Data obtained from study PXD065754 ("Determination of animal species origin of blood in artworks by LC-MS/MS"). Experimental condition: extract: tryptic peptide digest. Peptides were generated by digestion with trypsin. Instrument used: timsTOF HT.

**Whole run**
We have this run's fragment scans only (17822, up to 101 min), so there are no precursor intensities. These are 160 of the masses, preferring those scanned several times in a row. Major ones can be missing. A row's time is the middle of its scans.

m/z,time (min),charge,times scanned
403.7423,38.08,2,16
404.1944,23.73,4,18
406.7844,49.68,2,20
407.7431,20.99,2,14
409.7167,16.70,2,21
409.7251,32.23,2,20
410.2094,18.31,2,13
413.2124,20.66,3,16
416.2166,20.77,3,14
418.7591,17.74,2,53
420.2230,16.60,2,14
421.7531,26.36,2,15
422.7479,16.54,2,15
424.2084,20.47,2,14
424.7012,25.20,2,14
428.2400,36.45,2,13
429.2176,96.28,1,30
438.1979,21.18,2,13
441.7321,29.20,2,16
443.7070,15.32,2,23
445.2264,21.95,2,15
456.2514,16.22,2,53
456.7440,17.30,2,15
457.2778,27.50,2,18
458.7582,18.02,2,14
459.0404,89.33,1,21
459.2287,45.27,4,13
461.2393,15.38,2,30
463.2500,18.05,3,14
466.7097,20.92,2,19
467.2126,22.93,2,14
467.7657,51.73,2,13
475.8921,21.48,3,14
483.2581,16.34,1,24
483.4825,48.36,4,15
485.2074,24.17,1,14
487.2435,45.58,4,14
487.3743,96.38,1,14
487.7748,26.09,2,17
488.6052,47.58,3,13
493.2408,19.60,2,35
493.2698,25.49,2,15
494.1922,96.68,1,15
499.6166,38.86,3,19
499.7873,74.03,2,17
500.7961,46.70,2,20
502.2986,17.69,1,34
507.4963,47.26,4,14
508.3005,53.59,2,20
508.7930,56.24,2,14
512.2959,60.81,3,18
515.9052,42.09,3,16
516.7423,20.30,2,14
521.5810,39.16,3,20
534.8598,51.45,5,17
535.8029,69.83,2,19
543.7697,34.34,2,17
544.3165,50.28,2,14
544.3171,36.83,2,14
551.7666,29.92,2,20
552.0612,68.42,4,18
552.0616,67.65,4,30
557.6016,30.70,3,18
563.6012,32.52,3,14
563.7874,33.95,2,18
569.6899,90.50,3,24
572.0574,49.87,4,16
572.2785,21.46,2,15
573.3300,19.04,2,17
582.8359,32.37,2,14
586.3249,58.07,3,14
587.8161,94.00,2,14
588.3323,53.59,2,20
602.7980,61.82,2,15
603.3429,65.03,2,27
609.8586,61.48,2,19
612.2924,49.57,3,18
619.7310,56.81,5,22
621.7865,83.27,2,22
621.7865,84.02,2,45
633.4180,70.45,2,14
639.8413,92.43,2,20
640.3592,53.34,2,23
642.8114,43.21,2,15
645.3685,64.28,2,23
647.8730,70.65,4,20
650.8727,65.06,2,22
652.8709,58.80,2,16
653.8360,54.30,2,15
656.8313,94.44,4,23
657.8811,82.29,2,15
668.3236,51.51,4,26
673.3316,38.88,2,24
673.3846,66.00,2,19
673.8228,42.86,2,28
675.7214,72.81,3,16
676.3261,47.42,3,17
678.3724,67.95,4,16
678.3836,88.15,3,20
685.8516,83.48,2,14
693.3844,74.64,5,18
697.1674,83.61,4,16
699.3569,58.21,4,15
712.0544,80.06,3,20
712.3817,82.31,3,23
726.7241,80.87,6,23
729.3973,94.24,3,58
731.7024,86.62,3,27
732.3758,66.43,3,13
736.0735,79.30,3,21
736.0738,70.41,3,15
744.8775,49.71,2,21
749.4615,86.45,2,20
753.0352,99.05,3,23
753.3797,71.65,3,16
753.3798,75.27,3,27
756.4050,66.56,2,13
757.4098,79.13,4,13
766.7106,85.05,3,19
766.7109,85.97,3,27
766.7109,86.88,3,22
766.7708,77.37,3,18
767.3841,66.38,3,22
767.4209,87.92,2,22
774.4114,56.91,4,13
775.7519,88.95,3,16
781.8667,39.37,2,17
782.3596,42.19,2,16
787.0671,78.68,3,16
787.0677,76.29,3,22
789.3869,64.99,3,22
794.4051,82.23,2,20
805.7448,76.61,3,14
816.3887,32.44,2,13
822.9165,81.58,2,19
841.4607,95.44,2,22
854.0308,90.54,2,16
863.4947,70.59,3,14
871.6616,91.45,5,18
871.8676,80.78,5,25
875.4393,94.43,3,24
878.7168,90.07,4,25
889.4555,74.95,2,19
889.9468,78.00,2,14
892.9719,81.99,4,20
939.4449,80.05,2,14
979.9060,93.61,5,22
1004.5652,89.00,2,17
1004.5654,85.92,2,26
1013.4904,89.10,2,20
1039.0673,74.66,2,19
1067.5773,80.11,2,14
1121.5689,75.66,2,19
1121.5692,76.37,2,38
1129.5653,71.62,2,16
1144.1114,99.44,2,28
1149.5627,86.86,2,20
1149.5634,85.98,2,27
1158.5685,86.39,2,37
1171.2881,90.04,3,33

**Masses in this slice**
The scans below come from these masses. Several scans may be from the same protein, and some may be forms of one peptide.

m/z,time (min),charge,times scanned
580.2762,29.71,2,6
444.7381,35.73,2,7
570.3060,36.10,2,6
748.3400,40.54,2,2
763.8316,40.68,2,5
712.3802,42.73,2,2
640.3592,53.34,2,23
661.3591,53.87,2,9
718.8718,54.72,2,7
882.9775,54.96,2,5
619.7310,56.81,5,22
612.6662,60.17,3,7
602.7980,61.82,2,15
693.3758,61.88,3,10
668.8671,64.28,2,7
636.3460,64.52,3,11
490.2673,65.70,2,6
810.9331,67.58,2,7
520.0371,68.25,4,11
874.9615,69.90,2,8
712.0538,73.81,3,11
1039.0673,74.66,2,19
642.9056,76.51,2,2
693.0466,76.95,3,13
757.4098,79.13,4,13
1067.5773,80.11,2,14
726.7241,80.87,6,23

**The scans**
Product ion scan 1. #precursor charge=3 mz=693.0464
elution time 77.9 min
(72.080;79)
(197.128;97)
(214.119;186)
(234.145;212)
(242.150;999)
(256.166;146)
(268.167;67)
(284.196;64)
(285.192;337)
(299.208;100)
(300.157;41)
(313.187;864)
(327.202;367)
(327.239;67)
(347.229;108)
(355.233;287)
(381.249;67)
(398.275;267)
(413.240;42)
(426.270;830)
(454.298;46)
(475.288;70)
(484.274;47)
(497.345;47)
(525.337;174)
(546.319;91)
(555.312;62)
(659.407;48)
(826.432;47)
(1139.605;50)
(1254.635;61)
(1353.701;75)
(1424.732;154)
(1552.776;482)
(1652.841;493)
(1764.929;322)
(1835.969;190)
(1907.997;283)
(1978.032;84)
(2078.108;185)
Likeliest peptide: VAAALVEAVNHIDDIAGALSK (confidence 0.99)
Peak assignments: 242.150 = b(3) | 313.187 = b(4) | 426.270 = b(5) | 1552.776 = y(15) | 327.202 = int(AAAL) | 285.192 = a(4) | 1764.929 = y(17) | 355.233 = int(AALV) | 398.275 = a(5) | 234.145 = y(2) | 1835.969 = y(18) | 214.119 = int(VN) | 525.337 = b(6) | 256.166 = int(AAL) | 347.229 = y(3) | 546.319 = y(6) | 1978.032 = y(20) | 72.080 = imm V | 475.288 = y(5) | 284.196 = int(ALV) | 1139.605 = y(11) | 659.407 = y(7) | 497.345 = a(6) | 826.432 = y(16)^2 | 413.240 = int(ALVE) | 300.157 = int(VEA)

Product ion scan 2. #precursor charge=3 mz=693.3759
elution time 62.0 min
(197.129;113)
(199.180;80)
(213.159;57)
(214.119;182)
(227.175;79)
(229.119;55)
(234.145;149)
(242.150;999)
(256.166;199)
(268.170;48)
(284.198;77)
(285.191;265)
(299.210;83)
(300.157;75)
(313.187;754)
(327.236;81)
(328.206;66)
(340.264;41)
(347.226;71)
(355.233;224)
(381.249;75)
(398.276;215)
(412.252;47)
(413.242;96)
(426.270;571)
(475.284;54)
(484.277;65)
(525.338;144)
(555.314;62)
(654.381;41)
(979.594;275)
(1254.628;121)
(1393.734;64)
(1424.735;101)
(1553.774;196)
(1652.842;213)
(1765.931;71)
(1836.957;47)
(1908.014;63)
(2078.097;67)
Relative to scan 1, the neutral mass is about 0.99 Da heavier. Recurring here: scan 1's b(3), b(4), b(5), b(6), y(2), y(3) and y(5). Moved by the same mass: that scan's y(15) to 1553.774, y(17) to 1765.931, y(18) to 1836.957.
Likeliest peptide: VAAALVEAVN(deam)HIDDIAGALSK (confidence 0.90)
Peak assignments: 242.150 = b(3) | 313.187 = b(4) | 426.270 = b(5) | 285.191 = a(4) | 355.233 = int(AALV) | 398.276 = a(5) | 1652.842 = y(16) | 256.166 = int(AAL) | 1553.774 = y(15) | 214.119 = int(AAA) | 234.145 = y(2) | 525.338 = b(6) | 1254.628 = y(12) | 1424.735 = y(14) | 284.198 = int(ALV) | 300.157 = int(VEA) | 1765.931 = y(17) | 347.226 = y(3) | 2078.097 = parent | 1908.014 = y(19) | 213.159 = int(LV) | 229.119 = int(VE) | 475.284 = y(5) | 1836.957 = y(18) | 654.381 = b(7)

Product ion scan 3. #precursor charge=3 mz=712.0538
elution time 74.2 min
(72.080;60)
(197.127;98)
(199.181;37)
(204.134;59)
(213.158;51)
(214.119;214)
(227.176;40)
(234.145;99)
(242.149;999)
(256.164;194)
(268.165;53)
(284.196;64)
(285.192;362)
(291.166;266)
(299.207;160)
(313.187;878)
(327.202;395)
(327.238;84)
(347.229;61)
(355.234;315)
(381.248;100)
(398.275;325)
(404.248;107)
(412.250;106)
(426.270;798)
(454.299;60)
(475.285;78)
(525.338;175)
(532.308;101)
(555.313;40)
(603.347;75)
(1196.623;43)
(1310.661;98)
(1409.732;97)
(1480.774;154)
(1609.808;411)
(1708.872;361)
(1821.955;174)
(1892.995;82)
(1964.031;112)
Likeliest peptide: no confident match

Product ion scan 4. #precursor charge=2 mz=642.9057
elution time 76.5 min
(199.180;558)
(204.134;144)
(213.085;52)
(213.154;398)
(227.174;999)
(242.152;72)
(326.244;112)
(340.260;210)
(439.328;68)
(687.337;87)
Likeliest peptide: unidentified

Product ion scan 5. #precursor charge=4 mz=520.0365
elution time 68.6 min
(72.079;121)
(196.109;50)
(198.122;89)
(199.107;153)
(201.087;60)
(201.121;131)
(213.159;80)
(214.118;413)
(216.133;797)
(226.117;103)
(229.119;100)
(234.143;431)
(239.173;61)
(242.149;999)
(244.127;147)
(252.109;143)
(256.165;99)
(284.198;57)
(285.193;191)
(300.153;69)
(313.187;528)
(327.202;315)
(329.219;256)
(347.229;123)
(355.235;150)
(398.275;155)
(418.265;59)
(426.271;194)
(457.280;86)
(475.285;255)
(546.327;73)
The same neutral mass as scan 1, at another charge, but 9 min earlier. Recurring here: scan 1's b(3), b(4), b(5), y(2), y(3), y(5) and y(6).
Likeliest peptide: VAAALVEAVNHIDDIAGALSK (confidence 0.90)
Peak assignments: 242.149 = b(3) | 216.133 = y(2)-H2O | 313.187 = b(4) | 234.143 = y(2) | 214.118 = int(VN) | 327.202 = int(AAAL) | 329.219 = y(3)-H2O | 475.285 = y(5) | 426.271 = b(5) | 285.193 = a(4) | 398.275 = a(5) | 355.235 = int(AALV) | 252.109 = int(NH) | 201.121 = y(4)-NH3^2 | 347.229 = y(3) | 72.079 = imm V | 229.119 = int(VE) | 256.165 = int(AAL) | 457.280 = y(5)-H2O | 213.159 = int(LV) | 546.327 = y(6) | 300.153 = int(VEA) | 201.087 = int(EA) | 418.265 = y(4) | 284.198 = int(ALV)

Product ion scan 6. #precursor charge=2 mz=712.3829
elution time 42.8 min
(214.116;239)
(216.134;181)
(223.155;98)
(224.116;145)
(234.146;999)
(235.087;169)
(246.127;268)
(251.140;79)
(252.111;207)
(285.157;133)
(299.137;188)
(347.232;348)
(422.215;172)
Likeliest peptide: AVNHIDDIAGALSK (confidence 0.40)
Peak assignments: 234.146 = y(2) | 347.232 = y(3) | 252.111 = int(NH) | 216.134 = y(2)-H2O | 422.215 = b(4) | 224.116 = int(NH-CO) | 285.157 = b(3)

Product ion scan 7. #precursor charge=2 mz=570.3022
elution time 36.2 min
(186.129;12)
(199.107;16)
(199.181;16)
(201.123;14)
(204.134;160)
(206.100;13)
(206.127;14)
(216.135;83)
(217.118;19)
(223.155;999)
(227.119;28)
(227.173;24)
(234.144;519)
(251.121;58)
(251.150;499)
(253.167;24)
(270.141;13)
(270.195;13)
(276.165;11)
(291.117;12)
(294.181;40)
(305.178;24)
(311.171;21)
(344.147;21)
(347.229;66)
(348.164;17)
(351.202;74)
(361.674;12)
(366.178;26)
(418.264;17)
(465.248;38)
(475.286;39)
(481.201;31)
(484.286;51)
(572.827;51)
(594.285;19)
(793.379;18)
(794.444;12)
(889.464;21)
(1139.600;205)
Against scan 5, the neutral mass is about 937.53 Da lighter. The peaks in common include that scan's y(2), y(3), y(4) and y(5).
Likeliest peptide: HIDDIAGALSK (confidence 0.99)
Peak assignments: 223.155 = a(2) | 234.144 = y(2) | 251.150 = b(2) | 1139.600 = parent | 216.135 = y(2)-H2O | 347.229 = y(3) | 475.286 = y(5) | 481.201 = b(4) | 366.178 = b(3) | 889.464 = y(9) | 594.285 = b(5) | 217.118 = y(2)-NH3 | 793.379 = b(8) | 418.264 = y(4) | 348.164 = b(3)-H2O | 201.123 = int(LS) | 361.674 = b(7)^2

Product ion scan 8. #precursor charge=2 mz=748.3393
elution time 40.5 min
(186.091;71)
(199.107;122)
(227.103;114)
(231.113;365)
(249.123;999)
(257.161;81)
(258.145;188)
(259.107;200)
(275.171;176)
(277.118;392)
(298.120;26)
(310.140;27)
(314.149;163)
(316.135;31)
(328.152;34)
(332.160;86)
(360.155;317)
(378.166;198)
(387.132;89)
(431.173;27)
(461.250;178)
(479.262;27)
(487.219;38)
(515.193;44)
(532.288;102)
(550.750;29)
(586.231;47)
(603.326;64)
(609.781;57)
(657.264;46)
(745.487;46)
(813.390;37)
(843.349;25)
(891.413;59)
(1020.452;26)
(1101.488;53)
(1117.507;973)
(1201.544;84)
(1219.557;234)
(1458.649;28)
Likeliest peptide: not identified
A peptide near this m/z would explain some peaks: EFTPEC(cam)QAAWQK [z=2] - 275.171 = y(2) | 277.118 = b(2) | 378.166 = b(3) | 461.250 = y(3) | 532.288 = y(4) | 603.326 = y(5) | 891.413 = y(7) | 1020.452 = y(8) | 1117.507 = y(9)

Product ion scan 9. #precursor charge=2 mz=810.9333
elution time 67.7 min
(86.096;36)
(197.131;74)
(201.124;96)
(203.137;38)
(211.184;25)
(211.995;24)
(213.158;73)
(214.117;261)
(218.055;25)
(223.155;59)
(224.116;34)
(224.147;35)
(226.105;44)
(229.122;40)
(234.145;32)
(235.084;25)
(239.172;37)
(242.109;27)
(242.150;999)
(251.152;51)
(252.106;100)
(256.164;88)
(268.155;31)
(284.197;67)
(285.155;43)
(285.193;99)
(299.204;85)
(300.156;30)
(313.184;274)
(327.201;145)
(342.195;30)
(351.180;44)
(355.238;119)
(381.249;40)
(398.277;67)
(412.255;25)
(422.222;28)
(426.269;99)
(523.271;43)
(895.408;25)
Likeliest peptide: no reliable match

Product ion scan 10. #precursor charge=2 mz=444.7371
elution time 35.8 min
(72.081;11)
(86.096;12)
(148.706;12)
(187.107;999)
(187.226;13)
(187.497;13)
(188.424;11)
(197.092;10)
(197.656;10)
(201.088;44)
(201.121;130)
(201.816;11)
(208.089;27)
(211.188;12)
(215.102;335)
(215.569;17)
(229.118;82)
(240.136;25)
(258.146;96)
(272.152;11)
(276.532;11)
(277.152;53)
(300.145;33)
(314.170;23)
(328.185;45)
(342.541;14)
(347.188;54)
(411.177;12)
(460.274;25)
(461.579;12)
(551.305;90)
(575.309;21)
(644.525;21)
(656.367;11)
Likeliest peptide: EALDIAEK (confidence 0.90)
Peak assignments: 258.146 = y(2)-H2O | 347.188 = y(3) | 201.088 = b(2) | 460.274 = y(4) | 314.170 = b(3) | 575.309 = y(5) | 86.096 = imm L/I

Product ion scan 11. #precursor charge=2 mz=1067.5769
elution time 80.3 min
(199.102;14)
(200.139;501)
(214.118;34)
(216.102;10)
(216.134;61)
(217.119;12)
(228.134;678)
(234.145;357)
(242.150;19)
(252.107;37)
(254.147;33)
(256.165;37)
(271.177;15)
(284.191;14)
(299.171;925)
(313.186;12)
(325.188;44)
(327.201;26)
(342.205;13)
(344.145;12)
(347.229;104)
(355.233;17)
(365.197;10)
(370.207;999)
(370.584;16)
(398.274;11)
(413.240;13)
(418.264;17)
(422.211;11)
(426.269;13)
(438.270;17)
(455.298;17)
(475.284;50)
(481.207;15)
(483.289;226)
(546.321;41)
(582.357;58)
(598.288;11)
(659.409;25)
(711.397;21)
Against scan 1, the neutral mass is about 57.02 Da heavier. The peaks in common include that scan's y(2), y(3), y(5), y(6) and y(7). Shifted by that mass: scan 1's b(3) to 299.171, b(4) to 370.207, b(5) to 483.289, b(6) to 582.357.
Likeliest peptide: (cam)-VAAALVEAVNHIDDIAGALSK (confidence 0.75)
Peak assignments: 370.207 = b(4) | 299.171 = b(3) | 228.134 = b(2) | 200.139 = a(2) | 234.145 = y(2) | 483.289 = b(5) | 347.229 = y(3) | 216.134 = y(2)-H2O | 582.357 = b(6) | 475.284 = y(5) | 546.321 = y(6) | 252.107 = int(NH) | 256.165 = int(AAL) | 214.118 = int(VN) | 327.201 = int(AAAL) | 659.409 = y(7) | 711.397 = b(7) | 242.150 = int(IAG) | 418.264 = y(4) | 355.233 = int(AALV) | 455.298 = a(5) | 271.177 = a(3) | 413.240 = int(ALVE) | 313.186 = int(IAGA) | 344.145 = int(IDD) | 217.119 = y(2)-NH3 | 422.211 = int(AVNH)

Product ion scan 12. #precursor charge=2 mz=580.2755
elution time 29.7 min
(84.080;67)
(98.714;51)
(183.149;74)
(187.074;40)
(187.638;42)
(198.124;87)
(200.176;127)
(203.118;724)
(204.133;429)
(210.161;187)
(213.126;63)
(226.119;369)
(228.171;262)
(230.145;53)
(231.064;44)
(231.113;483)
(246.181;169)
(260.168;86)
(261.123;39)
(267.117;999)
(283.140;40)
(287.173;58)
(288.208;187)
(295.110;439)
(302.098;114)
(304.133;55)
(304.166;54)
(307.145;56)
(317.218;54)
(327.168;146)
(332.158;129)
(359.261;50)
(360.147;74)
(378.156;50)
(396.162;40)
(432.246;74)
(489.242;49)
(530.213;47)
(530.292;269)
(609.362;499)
Likeliest peptide: no peptide assigned

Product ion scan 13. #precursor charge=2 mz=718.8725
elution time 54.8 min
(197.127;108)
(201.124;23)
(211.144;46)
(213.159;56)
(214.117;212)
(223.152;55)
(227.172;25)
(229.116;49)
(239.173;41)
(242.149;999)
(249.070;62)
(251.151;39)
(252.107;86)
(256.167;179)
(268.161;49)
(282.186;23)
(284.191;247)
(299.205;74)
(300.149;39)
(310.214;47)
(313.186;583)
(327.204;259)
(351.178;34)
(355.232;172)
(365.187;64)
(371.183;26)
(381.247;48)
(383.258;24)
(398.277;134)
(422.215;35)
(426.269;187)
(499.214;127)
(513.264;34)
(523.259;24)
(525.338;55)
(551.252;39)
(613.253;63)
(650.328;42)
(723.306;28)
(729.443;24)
Compared with scan 5, this peptide measures about 640.39 Da lighter. The peaks in common include scan 5's b(3), b(4) and b(5).
Likeliest peptide: VAAALVEAVNHIDD (confidence 0.99)
Peak assignments: 242.149 = b(3) | 313.186 = b(4) | 327.204 = int(AAAL) | 214.117 = int(VN) | 426.269 = b(5) | 256.167 = int(AAL) | 355.232 = int(AALV) | 398.277 = a(5) | 499.214 = y(4) | 252.107 = int(NH) | 613.253 = y(5) | 249.070 = y(2) | 213.159 = int(LV) | 525.338 = b(6) | 229.116 = int(VE) | 251.151 = int(HI) | 422.215 = int(AVNH) | 351.178 = int(VNH) | 201.124 = int(VE-CO)

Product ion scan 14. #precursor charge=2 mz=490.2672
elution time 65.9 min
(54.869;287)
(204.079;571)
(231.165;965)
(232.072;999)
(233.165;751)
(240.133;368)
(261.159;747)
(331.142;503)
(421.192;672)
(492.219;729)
Likeliest peptide: FLC(cam)AVGTVL (confidence 0.45)
Peak assignments: 233.165 = a(2) | 261.159 = b(2) | 492.219 = b(4) | 421.192 = b(3) | 331.142 = int(C(cam)AV)

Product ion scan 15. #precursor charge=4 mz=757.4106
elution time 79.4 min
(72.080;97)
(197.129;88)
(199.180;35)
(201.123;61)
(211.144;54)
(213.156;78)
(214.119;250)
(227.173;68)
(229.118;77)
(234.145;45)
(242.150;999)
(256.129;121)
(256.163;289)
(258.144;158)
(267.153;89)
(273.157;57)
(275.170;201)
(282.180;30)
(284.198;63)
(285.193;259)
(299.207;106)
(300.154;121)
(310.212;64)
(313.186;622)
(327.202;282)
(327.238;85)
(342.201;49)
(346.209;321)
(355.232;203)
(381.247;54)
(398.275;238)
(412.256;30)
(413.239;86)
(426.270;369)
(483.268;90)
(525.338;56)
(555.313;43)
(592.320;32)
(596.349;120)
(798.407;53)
Likeliest peptide: VAAALVEAVNHIDDIAGALSK(cam)LSDLHAQK (confidence 0.10); alternatively VAAALVEAVNH(cam)IDDIAGALSKLSDLHAQK (confidence 0.05); alternatively VAAALVEAVNHID(cam)DIAGALSKLSDLHAQK (confidence 0.05); alternatively VAAALVEAVNHIDD(cam)IAGALSKLSDLHAQK (confidence 0.05)
Peak assignments (first sequence): 242.150 = b(3) | 313.186 = b(4) | 426.270 = b(5) | 346.209 = y(3) | 256.163 = int(AAL) | 327.202 = int(AAAL) | 285.193 = a(4) | 214.119 = int(VN) | 398.275 = a(5) | 355.232 = int(AALV) | 275.170 = y(2) | 258.144 = y(2)-NH3 | 300.154 = int(VEA) | 596.349 = y(5) | 299.207 = int(K(cam)L) | 72.080 = imm V | 483.268 = y(4) | 413.239 = int(ALVE) | 229.118 = int(VE) | 284.198 = int(ALV) | 201.123 = int(LS) | 273.157 = int(SK(cam)) | 525.338 = b(6) | 798.407 = y(7) | 342.201 = int(LVE) | 592.320 = y(10)^2

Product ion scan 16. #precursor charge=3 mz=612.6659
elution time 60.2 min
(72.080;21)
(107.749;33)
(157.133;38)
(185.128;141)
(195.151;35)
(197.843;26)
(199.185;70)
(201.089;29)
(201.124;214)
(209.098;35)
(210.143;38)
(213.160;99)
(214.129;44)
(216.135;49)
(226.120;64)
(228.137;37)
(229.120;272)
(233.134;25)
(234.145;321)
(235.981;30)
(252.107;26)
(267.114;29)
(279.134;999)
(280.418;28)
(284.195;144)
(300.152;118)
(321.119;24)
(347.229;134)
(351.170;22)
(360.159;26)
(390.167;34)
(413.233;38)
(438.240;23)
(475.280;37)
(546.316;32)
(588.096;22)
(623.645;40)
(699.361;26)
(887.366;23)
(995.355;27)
Against scan 5, the neutral mass is about 241.14 Da lighter. Shared peaks include that scan's y(2), y(3), y(5) and y(6). Shifted by that mass: that scan's b(5) to 185.128 (b(2) here).
Likeliest peptide: ALVEAVNHIDDIAGALSK (confidence 0.85)
Peak assignments: 234.145 = y(2) | 201.124 = y(4)-NH3^2 | 284.195 = b(3) | 185.128 = b(2) | 347.229 = y(3) | 300.152 = int(VEA) | 216.135 = y(2)-H2O | 157.133 = a(2) | 413.233 = b(4) | 475.280 = y(5) | 546.316 = y(6) | 72.080 = imm V

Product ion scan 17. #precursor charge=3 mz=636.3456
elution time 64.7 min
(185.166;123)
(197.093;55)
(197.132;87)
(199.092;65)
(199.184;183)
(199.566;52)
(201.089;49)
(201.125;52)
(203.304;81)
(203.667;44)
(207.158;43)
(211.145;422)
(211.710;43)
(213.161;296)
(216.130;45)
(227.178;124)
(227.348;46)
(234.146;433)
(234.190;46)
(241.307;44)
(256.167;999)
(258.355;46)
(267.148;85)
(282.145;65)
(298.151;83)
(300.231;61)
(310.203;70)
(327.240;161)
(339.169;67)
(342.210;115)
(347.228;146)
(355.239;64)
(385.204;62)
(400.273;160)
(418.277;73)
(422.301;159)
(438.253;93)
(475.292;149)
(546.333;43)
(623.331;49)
Against scan 16, the neutral mass is about 71.04 Da heavier. The peaks in common include scan 16's y(2), y(3) and y(5). Shifted by that mass: scan 16's b(2) to 256.167 (b(3) here), b(3) to 355.239 (b(4) here).
Likeliest peptide: AALVEAVNHIDDIAGALSK (confidence 0.70)
Peak assignments: 256.167 = b(3) | 234.146 = y(2) | 327.240 = a(4) | 475.292 = y(5) | 347.228 = y(3) | 418.277 = y(4) | 355.239 = b(4) | 201.125 = y(4)-NH3^2 | 546.333 = y(6)

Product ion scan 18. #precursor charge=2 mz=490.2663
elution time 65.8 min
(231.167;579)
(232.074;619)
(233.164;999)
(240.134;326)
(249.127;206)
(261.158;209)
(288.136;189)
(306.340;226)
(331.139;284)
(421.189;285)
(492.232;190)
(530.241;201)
Likeliest peptide: FLC(cam)AVGTVL (confidence 0.98)
Peak assignments: 233.164 = a(2) | 232.074 = int(C(cam)A) | 231.167 = y(2) | 421.189 = b(3) | 261.158 = b(2) | 492.232 = b(4)

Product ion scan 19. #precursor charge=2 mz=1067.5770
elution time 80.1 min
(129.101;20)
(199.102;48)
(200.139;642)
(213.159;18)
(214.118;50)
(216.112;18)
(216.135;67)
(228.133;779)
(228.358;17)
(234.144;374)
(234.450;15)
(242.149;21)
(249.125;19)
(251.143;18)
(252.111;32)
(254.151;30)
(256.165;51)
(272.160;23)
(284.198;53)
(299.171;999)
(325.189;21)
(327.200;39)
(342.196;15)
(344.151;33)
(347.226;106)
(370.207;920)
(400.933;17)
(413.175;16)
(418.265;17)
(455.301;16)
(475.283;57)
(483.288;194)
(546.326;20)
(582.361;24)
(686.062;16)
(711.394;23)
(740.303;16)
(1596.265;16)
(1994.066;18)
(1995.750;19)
Relative to scan 1, the neutral mass is about 57.02 Da heavier. Recurring here: that scan's y(2), y(3), y(5) and y(6). Shifted by that mass: scan 1's b(3) to 299.171, b(4) to 370.207, b(5) to 483.288, b(6) to 582.361.
Likeliest peptide: (cam)-VAAALVEAVNHIDDIAGALSK (confidence 0.75)
Peak assignments: 299.171 = b(3) | 370.207 = b(4) | 228.133 = b(2) | 200.139 = a(2) | 234.144 = y(2) | 483.288 = b(5) | 347.226 = y(3) | 216.135 = y(2)-H2O | 475.283 = y(5) | 284.198 = int(ALV) | 256.165 = int(AAL) | 214.118 = int(VN) | 327.200 = int(AAAL) | 254.151 = int(ALS-H2O) | 582.361 = b(6) | 272.160 = int(ALS) | 711.394 = b(7) | 242.149 = int(IAG) | 129.101 = a(1) | 546.326 = y(6) | 213.159 = int(LV) | 418.265 = y(4)

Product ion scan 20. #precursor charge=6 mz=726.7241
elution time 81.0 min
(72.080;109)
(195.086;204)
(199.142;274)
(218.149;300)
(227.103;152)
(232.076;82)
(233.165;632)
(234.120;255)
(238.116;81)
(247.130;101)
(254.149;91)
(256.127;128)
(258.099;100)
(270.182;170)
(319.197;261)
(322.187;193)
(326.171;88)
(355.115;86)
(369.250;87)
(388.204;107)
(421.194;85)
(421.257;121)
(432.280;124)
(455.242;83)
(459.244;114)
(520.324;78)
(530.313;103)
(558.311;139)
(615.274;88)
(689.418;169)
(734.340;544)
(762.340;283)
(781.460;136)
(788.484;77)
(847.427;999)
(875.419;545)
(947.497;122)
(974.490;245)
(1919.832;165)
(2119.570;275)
Likeliest peptide: FLGHC(cam)FLVVVAIHHPSALTPEVHASLDKFLC(cam)AVGTVLTAK (confidence 0.90)
Peak assignments: 847.427 = a(7) | 233.165 = a(2) | 875.419 = b(7) | 734.340 = a(6) | 218.149 = y(2) | 762.340 = b(6) | 319.197 = y(3) | 974.490 = b(8) | 322.187 = int(AIH) | 270.182 = int(VVA) | 689.418 = y(7) | 558.311 = y(11)-NH3^2 | 256.127 = int(PSA) | 432.280 = y(4) | 421.257 = y(9)-H2O^2 | 459.244 = int(AIHH) | 72.080 = imm V | 326.171 = int(PEV) | 615.274 = b(5) | 369.250 = int(VVVA) | 355.115 = int(GHC(cam)) | 455.242 = b(4) | 238.116 = int(PSA-H2O) | 788.484 = y(8)

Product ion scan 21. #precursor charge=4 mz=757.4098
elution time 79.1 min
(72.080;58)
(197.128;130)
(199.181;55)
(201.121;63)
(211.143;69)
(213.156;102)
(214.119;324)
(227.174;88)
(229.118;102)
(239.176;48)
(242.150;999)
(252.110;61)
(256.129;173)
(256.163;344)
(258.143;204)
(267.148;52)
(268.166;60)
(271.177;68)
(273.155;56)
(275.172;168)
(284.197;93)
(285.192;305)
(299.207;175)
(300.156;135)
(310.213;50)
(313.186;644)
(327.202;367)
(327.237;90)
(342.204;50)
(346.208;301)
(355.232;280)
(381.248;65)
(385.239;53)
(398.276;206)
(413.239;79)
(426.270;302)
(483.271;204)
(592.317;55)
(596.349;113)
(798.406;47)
Likeliest peptide: VAAALVEAVNHIDDIAGALSK(cam)LSDLHAQK (confidence 0.15); alternatively VAAALVEAVNH(cam)IDDIAGALSKLSDLHAQK (confidence 0.05); alternatively VAAALVEAVNHID(cam)DIAGALSKLSDLHAQK (confidence 0.05); alternatively VAAALVEAVNHIDD(cam)IAGALSKLSDLHAQK (confidence 0.05)
Peak assignments (first sequence): 242.150 = b(3) | 313.186 = b(4) | 327.202 = int(AAAL) | 256.163 = int(AAL) | 214.119 = int(VN) | 285.192 = a(4) | 426.270 = b(5) | 346.208 = y(3) | 355.232 = int(AALV) | 398.276 = a(5) | 258.143 = y(2)-NH3 | 483.271 = y(4) | 299.207 = int(K(cam)L) | 275.172 = y(2) | 300.156 = int(VEA) | 596.349 = y(5) | 229.118 = int(VE) | 284.197 = int(ALV) | 413.239 = int(ALVE) | 201.121 = int(LS) | 252.110 = int(NH) | 72.080 = imm V | 273.155 = int(SK(cam)) | 592.317 = y(10)^2 | 342.204 = int(LVE) | 798.406 = y(7)

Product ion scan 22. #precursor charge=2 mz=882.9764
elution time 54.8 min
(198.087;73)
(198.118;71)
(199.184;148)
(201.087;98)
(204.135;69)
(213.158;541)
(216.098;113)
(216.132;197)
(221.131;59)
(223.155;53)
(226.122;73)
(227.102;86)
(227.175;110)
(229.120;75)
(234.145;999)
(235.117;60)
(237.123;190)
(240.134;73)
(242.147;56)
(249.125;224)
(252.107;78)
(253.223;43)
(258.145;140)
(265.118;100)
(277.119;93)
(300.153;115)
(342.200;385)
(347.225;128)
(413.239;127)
Compared with scan 16, the neutral mass is about 71.04 Da lighter. Shared peaks include scan 16's y(2) and y(3). Moved by the same mass: that scan's b(3) to 213.158 (b(2) here), b(4) to 342.200 (b(3) here).
Likeliest peptide: LVEAVNHIDDIAGALSK (confidence 0.70)
Peak assignments: 234.145 = y(2) | 213.158 = b(2) | 342.200 = b(3) | 216.132 = y(2)-H2O | 347.225 = y(3) | 413.239 = b(4) | 300.153 = int(VEA) | 201.087 = int(EA) | 252.107 = int(NH) | 242.147 = int(IAG)

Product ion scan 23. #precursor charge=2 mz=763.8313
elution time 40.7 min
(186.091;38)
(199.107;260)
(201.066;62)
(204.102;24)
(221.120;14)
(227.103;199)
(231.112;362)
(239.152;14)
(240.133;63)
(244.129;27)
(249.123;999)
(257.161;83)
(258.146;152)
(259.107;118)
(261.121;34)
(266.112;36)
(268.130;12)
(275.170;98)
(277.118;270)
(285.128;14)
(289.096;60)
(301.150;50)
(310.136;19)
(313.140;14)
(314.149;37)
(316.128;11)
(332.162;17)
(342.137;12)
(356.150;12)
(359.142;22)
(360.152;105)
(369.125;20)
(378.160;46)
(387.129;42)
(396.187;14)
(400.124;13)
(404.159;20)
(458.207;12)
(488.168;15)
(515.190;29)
Likeliest peptide: no reliable match

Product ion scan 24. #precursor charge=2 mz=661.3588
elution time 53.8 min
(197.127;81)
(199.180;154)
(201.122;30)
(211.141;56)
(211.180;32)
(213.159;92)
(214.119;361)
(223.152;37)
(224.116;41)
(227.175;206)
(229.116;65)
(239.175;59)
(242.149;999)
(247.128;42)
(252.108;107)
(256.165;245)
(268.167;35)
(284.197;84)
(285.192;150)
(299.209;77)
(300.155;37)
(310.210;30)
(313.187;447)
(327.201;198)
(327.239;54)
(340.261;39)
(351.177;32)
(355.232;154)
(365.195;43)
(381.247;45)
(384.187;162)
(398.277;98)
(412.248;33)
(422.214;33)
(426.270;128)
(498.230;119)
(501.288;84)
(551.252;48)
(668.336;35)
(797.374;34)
Relative to scan 13, this peptide measures about 115.03 Da lighter. Shared peaks include scan 13's b(3), b(4) and b(5). Moved by the same mass: scan 13's y(4) to 384.187 (y(3) here), y(5) to 498.230 (y(4) here).
Likeliest peptide: VAAALVEAVNHID (confidence 0.99)
Peak assignments: 242.149 = b(3) | 313.187 = b(4) | 214.119 = int(VN) | 256.165 = int(AAL) | 327.201 = int(AAAL) | 384.187 = y(3) | 355.232 = int(AALV) | 285.192 = a(4) | 426.270 = b(5) | 498.230 = y(4) | 252.108 = int(NH) | 398.277 = a(5) | 213.159 = int(LV) | 284.197 = int(ALV) | 229.116 = y(2)-H2O | 365.195 = int(NHI) | 247.128 = y(2) | 300.155 = int(VEA) | 668.336 = y(6) | 797.374 = y(7) | 422.214 = int(AVNH) | 351.177 = int(VNH)

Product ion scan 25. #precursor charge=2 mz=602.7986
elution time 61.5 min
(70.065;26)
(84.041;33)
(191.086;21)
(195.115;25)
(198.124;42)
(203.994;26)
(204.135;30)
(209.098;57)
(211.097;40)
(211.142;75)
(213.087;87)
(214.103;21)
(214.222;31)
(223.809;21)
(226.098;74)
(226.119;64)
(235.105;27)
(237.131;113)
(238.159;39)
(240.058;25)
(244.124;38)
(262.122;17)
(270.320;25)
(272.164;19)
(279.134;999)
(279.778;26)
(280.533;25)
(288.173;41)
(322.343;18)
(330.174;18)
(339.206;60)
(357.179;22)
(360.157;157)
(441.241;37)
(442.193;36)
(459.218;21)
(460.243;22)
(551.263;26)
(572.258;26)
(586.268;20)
Likeliest peptide: no reliable match

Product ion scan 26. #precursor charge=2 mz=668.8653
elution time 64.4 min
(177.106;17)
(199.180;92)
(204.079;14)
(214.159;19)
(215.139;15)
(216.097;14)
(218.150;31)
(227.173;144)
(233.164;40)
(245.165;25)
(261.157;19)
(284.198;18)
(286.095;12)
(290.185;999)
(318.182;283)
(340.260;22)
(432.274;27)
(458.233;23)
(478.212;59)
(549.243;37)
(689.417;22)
Compared with scan 20, this peptide measures about 3018.58 Da lighter. Recurring here: that scan's y(2), y(4) and y(7).
Likeliest peptide: (cam)-FLC(cam)AVGTVLTAK (confidence 0.75)
Peak assignments: 290.185 = a(2) | 318.182 = b(2) | 478.212 = b(3) | 549.243 = b(4) | 218.150 = y(2) | 432.274 = y(4) | 689.417 = y(7) | 215.139 = int(LT)

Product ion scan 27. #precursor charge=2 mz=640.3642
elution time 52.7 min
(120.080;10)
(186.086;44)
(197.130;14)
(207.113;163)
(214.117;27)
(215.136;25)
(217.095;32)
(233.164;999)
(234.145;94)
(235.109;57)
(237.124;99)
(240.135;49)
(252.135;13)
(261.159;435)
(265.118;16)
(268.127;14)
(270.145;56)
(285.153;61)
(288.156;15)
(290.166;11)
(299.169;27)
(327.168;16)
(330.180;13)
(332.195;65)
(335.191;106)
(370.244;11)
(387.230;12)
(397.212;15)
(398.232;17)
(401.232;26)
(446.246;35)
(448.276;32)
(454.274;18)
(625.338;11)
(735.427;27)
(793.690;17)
Likeliest peptide: FLANVSTVLTSK (confidence 0.99)
Peak assignments: 233.164 = a(2) | 261.159 = b(2) | 335.191 = y(3) | 234.145 = y(2) | 332.195 = b(3) | 285.153 = int(ANV) | 270.145 = int(VST-H2O) | 186.086 = int(AN) | 446.246 = b(4) | 448.276 = y(4) | 299.169 = int(LAN) | 214.117 = int(NV) | 735.427 = y(7) | 288.156 = int(VST) | 120.080 = imm F

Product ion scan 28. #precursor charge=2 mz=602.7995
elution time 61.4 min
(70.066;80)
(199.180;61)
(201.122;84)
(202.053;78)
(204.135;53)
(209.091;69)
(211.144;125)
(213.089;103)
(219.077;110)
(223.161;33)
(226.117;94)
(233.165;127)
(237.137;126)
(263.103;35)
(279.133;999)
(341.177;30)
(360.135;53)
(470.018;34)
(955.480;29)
Likeliest peptide: unknown

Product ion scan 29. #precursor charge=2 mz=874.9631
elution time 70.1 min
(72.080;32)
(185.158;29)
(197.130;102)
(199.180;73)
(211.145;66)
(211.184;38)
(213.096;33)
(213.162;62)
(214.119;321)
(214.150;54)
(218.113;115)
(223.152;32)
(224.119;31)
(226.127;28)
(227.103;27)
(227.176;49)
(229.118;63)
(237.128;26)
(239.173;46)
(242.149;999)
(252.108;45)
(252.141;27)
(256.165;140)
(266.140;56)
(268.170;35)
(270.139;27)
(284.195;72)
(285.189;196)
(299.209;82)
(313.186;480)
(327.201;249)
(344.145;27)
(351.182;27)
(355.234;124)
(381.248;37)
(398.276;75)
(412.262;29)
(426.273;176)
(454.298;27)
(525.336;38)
Likeliest peptide: unknown

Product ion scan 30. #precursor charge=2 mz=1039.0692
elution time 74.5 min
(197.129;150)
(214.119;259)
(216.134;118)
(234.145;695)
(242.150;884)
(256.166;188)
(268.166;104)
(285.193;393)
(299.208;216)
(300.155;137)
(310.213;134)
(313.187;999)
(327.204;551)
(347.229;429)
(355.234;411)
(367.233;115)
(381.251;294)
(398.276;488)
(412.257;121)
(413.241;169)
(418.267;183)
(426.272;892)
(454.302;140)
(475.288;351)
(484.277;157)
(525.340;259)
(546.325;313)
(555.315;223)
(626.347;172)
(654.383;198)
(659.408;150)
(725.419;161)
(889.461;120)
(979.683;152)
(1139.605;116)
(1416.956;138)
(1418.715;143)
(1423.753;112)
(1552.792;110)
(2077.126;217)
Same neutral mass as scan 1, in a different charge state, but 3 min earlier. Shared peaks include that scan's b(6), y(2), y(3), y(5), y(6), y(7), y(11) and y(15).
Likeliest peptide: VAAALVEAVNHIDDIAGALSK (confidence 0.99)
Peak assignments: 313.187 = b(4) | 426.272 = b(5) | 242.150 = b(3) | 234.145 = y(2) | 327.204 = int(AAAL) | 398.276 = a(5) | 347.229 = y(3) | 355.234 = int(AALV) | 285.193 = a(4) | 475.288 = y(5) | 546.325 = y(6) | 525.340 = b(6) | 214.119 = int(VN) | 2077.126 = parent | 654.383 = b(7) | 256.166 = int(AAL) | 418.267 = y(4) | 413.241 = int(ALVE) | 725.419 = b(8) | 659.408 = y(7) | 300.155 = int(VEA) | 889.461 = y(9) | 216.134 = y(2)-H2O | 1139.605 = y(11) | 1423.753 = y(14) | 1552.792 = y(15)

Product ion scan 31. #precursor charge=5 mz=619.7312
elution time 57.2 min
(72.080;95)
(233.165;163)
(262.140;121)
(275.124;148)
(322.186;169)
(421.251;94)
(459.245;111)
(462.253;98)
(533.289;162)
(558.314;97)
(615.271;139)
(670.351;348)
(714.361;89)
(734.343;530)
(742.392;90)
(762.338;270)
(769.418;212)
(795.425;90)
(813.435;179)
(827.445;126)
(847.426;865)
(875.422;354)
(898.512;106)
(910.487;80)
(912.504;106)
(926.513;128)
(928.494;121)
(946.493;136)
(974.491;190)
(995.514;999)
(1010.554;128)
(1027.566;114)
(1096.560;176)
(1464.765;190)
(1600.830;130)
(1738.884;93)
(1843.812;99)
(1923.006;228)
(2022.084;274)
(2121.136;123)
Against scan 20, the neutral mass is about 1260.68 Da lighter. Shared peaks include scan 20's b(5), b(6), b(7) and b(8).
Likeliest peptide: FLGHC(cam)FLVVVAIHHPSALTPEVHASLDK (confidence 0.99)
Peak assignments: 995.514 = y(9) | 847.426 = a(7) | 734.343 = a(6) | 875.422 = b(7) | 670.351 = y(6) | 2022.084 = y(19) | 762.338 = b(6) | 1923.006 = y(18) | 769.418 = y(7) | 1464.765 = y(14) | 974.491 = b(8) | 1096.560 = y(10) | 322.186 = int(AIH) | 233.165 = a(2) | 533.289 = y(5) | 275.124 = int(HH) | 615.271 = b(5) | 946.493 = a(8) | 2121.136 = y(20) | 262.140 = y(2) | 459.245 = int(AIHH) | 462.253 = y(4) | 72.080 = imm V | 1738.884 = y(16)

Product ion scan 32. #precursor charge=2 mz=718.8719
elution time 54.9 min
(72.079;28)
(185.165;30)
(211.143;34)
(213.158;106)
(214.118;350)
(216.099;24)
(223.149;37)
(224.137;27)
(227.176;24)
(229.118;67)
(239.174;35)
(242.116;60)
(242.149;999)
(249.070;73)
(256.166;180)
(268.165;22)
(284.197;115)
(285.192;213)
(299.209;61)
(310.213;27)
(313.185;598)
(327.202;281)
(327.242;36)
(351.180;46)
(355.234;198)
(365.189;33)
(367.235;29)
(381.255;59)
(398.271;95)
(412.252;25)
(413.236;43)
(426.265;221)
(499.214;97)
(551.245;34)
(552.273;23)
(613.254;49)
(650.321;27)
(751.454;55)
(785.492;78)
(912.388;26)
The same precursor as scan 13 and at about the same time. Shared peaks include scan 13's b(3), b(4), b(5), y(2), y(4) and y(5).
Likeliest peptide: VAAALVEAVNHIDD (confidence 0.99)
Peak assignments: 242.149 = b(3) | 313.185 = b(4) | 214.118 = int(VN) | 327.202 = int(AAAL) | 426.265 = b(5) | 285.192 = a(4) | 355.234 = int(AALV) | 256.166 = int(AAL) | 284.197 = int(ALV) | 213.158 = int(LV) | 499.214 = y(4) | 398.271 = a(5) | 249.070 = y(2) | 229.118 = int(VE) | 613.254 = y(5) | 413.236 = int(ALVE) | 365.189 = int(NHI) | 185.165 = int(LV-CO) | 72.079 = imm V | 224.137 = b(3)-H2O | 912.388 = y(8)

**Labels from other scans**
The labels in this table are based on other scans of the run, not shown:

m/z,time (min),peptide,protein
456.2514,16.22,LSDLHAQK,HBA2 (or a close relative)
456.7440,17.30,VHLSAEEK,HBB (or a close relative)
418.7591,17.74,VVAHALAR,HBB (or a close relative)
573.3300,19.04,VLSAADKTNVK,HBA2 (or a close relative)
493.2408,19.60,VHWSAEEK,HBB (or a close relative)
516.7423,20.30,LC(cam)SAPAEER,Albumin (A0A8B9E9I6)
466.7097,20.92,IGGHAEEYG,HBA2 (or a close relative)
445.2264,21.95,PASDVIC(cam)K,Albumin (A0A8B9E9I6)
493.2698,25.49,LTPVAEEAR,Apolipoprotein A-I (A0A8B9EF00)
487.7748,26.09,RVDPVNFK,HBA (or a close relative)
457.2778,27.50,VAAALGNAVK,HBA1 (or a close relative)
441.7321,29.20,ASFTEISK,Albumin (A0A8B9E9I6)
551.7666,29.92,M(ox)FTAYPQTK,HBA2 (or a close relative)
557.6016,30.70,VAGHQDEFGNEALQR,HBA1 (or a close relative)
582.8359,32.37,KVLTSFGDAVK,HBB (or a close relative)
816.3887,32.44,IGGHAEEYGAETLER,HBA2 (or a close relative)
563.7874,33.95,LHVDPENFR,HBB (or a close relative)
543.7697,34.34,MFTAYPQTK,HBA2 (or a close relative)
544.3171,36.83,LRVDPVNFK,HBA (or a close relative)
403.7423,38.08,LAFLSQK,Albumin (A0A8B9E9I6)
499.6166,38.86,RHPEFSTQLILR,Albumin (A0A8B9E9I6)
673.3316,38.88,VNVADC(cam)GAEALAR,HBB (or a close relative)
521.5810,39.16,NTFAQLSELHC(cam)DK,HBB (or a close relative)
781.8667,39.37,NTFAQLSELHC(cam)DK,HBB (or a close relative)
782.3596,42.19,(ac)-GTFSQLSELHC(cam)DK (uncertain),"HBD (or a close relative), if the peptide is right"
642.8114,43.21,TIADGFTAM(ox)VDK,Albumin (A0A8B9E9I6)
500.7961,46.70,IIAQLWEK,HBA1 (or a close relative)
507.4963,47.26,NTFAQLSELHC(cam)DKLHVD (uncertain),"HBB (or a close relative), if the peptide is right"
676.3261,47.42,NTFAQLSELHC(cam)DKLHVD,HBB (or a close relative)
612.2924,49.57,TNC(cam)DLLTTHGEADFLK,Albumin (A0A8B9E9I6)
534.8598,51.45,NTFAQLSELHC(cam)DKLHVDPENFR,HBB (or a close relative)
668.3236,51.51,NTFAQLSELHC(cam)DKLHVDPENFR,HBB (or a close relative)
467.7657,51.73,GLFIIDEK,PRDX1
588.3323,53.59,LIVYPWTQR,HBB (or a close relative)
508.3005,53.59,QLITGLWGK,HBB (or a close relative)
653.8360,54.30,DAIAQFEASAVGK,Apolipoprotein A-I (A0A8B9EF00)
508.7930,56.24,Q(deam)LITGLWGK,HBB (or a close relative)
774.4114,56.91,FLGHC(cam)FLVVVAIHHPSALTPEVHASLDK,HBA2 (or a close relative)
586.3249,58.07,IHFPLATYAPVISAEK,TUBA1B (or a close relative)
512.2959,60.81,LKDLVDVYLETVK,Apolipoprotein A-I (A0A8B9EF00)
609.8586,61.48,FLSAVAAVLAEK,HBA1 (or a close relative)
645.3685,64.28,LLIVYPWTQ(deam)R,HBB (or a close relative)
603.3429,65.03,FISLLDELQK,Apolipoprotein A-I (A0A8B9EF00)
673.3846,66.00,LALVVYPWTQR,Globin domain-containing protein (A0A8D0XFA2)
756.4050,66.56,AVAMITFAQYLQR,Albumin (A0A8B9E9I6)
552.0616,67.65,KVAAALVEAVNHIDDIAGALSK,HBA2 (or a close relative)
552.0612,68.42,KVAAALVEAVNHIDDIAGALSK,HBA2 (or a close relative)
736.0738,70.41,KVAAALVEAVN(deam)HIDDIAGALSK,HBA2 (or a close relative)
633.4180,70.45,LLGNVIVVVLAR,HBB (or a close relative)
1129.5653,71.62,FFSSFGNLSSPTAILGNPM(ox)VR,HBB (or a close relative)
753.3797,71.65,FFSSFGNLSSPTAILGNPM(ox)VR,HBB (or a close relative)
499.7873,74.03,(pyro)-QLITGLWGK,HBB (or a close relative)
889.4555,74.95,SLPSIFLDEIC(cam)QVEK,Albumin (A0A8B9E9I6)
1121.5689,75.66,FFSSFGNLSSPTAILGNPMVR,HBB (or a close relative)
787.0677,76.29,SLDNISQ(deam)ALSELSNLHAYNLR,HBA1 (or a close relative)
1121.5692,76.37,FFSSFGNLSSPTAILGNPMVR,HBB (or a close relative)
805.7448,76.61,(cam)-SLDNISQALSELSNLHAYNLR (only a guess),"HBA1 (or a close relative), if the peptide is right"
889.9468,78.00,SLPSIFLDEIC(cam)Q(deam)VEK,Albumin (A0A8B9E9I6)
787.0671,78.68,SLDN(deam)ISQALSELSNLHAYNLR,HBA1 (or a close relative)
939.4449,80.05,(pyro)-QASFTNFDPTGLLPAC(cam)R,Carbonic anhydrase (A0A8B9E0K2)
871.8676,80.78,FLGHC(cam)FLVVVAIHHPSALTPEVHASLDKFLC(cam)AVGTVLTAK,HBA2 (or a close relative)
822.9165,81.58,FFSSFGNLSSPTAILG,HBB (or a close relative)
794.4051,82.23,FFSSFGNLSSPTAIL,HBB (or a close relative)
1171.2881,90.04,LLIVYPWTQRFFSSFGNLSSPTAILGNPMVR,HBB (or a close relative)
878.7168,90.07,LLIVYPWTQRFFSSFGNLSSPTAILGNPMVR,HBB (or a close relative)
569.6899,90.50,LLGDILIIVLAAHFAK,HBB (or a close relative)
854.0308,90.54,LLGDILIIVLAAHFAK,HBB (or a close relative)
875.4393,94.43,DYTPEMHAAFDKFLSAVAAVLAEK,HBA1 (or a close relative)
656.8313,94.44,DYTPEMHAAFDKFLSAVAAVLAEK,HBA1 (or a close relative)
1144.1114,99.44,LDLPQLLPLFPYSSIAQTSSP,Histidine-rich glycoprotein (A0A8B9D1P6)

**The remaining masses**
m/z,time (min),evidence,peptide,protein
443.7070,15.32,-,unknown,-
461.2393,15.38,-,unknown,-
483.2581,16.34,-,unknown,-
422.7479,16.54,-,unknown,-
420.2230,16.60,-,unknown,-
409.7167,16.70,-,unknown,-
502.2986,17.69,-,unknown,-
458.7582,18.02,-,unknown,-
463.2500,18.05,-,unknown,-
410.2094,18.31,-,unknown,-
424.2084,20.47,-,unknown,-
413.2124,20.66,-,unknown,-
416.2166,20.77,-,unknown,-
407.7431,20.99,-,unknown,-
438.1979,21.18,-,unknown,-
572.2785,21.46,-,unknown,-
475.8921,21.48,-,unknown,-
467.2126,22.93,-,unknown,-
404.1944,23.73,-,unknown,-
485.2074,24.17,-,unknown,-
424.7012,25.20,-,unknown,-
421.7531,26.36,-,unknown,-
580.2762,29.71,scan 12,unknown,-
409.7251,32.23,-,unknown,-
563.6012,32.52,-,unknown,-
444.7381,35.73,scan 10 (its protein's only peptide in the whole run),EALDIAEK,Zinc fingers and homeoboxes protein 1 (A0A8B9DIR6) (rests on one peptide)
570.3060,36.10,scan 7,HIDDIAGALSK,HBA2 (or a close relative)
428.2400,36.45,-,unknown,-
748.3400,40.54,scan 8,unknown,-
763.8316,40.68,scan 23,unknown,-
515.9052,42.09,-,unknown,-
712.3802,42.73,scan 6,AVNHIDDIAGALSK (only a guess),"HBA2 (or a close relative), if the peptide is right"
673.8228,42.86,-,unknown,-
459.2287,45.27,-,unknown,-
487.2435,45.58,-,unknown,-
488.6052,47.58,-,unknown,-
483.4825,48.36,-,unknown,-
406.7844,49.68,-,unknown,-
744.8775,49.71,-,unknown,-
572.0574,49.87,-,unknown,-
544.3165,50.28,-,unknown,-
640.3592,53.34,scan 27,FLANVSTVLTSK,HBA (or a close relative)
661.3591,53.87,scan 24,VAAALVEAVNHID,HBA2 (or a close relative)
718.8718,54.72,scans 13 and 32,VAAALVEAVNHIDD,HBA2 (or a close relative)
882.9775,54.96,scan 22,LVEAVNHIDDIAGALSK (uncertain),"HBA2 (or a close relative), if the peptide is right"
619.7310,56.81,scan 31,FLGHC(cam)FLVVVAIHHPSALTPEVHASLDK,HBA2 (or a close relative)
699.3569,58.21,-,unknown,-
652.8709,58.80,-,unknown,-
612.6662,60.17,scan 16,ALVEAVNHIDDIAGALSK,HBA2 (or a close relative)
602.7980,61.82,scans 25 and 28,unknown,-
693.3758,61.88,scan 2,VAAALVEAVN(deam)HIDDIAGALSK,HBA2 (or a close relative)
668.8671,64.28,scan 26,(cam)-FLC(cam)AVGTVLTAK (uncertain),"HBA2 (or a close relative), if the peptide is right"
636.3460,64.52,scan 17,AALVEAVNHIDDIAGALSK (uncertain),"HBA2 (or a close relative), if the peptide is right"
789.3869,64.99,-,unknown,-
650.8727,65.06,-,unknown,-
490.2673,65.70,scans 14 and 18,FLC(cam)AVGTVL,HBA2 (or a close relative)
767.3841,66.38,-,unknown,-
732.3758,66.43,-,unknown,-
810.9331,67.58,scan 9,unknown,-
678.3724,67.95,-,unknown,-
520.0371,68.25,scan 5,VAAALVEAVNHIDDIAGALSK,HBA2 (or a close relative)
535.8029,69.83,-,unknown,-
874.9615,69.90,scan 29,unknown,-
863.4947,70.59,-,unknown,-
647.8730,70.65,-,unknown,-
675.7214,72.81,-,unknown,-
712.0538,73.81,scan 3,unknown,-
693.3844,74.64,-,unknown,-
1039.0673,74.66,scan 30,VAAALVEAVNHIDDIAGALSK,HBA2 (or a close relative)
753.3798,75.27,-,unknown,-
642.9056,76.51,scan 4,unknown,-
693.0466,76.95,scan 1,VAAALVEAVNHIDDIAGALSK,HBA2 (or a close relative)
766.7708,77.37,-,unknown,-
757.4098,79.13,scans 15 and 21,VAAALVEAVNHIDDIAGALSK(cam)LSDLHAQK (only a guess),"HBA2 (or a close relative), if the peptide is right"
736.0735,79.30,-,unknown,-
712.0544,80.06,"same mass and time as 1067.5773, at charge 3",(cam)-VAAALVEAVNHIDDIAGALSK (uncertain),"HBA2 (or a close relative), if the peptide is right"
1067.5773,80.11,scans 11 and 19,(cam)-VAAALVEAVNHIDDIAGALSK (uncertain),"HBA2 (or a close relative), if the peptide is right"
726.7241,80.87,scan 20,FLGHC(cam)FLVVVAIHHPSALTPEVHASLDKFLC(cam)AVGTVLTAK,HBA2 (or a close relative)
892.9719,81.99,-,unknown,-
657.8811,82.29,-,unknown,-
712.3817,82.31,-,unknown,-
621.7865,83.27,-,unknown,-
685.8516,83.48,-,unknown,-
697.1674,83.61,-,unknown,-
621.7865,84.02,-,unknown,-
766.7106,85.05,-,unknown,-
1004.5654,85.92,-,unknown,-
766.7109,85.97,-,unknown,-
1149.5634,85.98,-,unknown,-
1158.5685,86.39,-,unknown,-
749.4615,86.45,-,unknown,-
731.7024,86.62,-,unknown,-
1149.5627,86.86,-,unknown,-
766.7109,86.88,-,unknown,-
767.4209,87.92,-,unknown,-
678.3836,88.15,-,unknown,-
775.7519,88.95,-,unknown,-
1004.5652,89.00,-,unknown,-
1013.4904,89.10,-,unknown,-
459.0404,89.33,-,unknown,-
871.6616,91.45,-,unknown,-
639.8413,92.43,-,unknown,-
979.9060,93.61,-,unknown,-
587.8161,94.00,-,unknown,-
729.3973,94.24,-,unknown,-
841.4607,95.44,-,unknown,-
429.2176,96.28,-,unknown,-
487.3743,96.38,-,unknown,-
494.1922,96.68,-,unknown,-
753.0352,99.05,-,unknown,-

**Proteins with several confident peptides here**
- Scans 1, 2, 5, 7, 13, 16, 18, 20, 24, 30, 31 and 32: 8 peptides of Hemoglobin subunit alpha-A (HBA2, C7EJZ1). These scans cover residues 63-83 and 101-140 of its 142 residues. Scans 6, 11, 14, 15, 17, 19, 21, 22 and 26 may belong here too.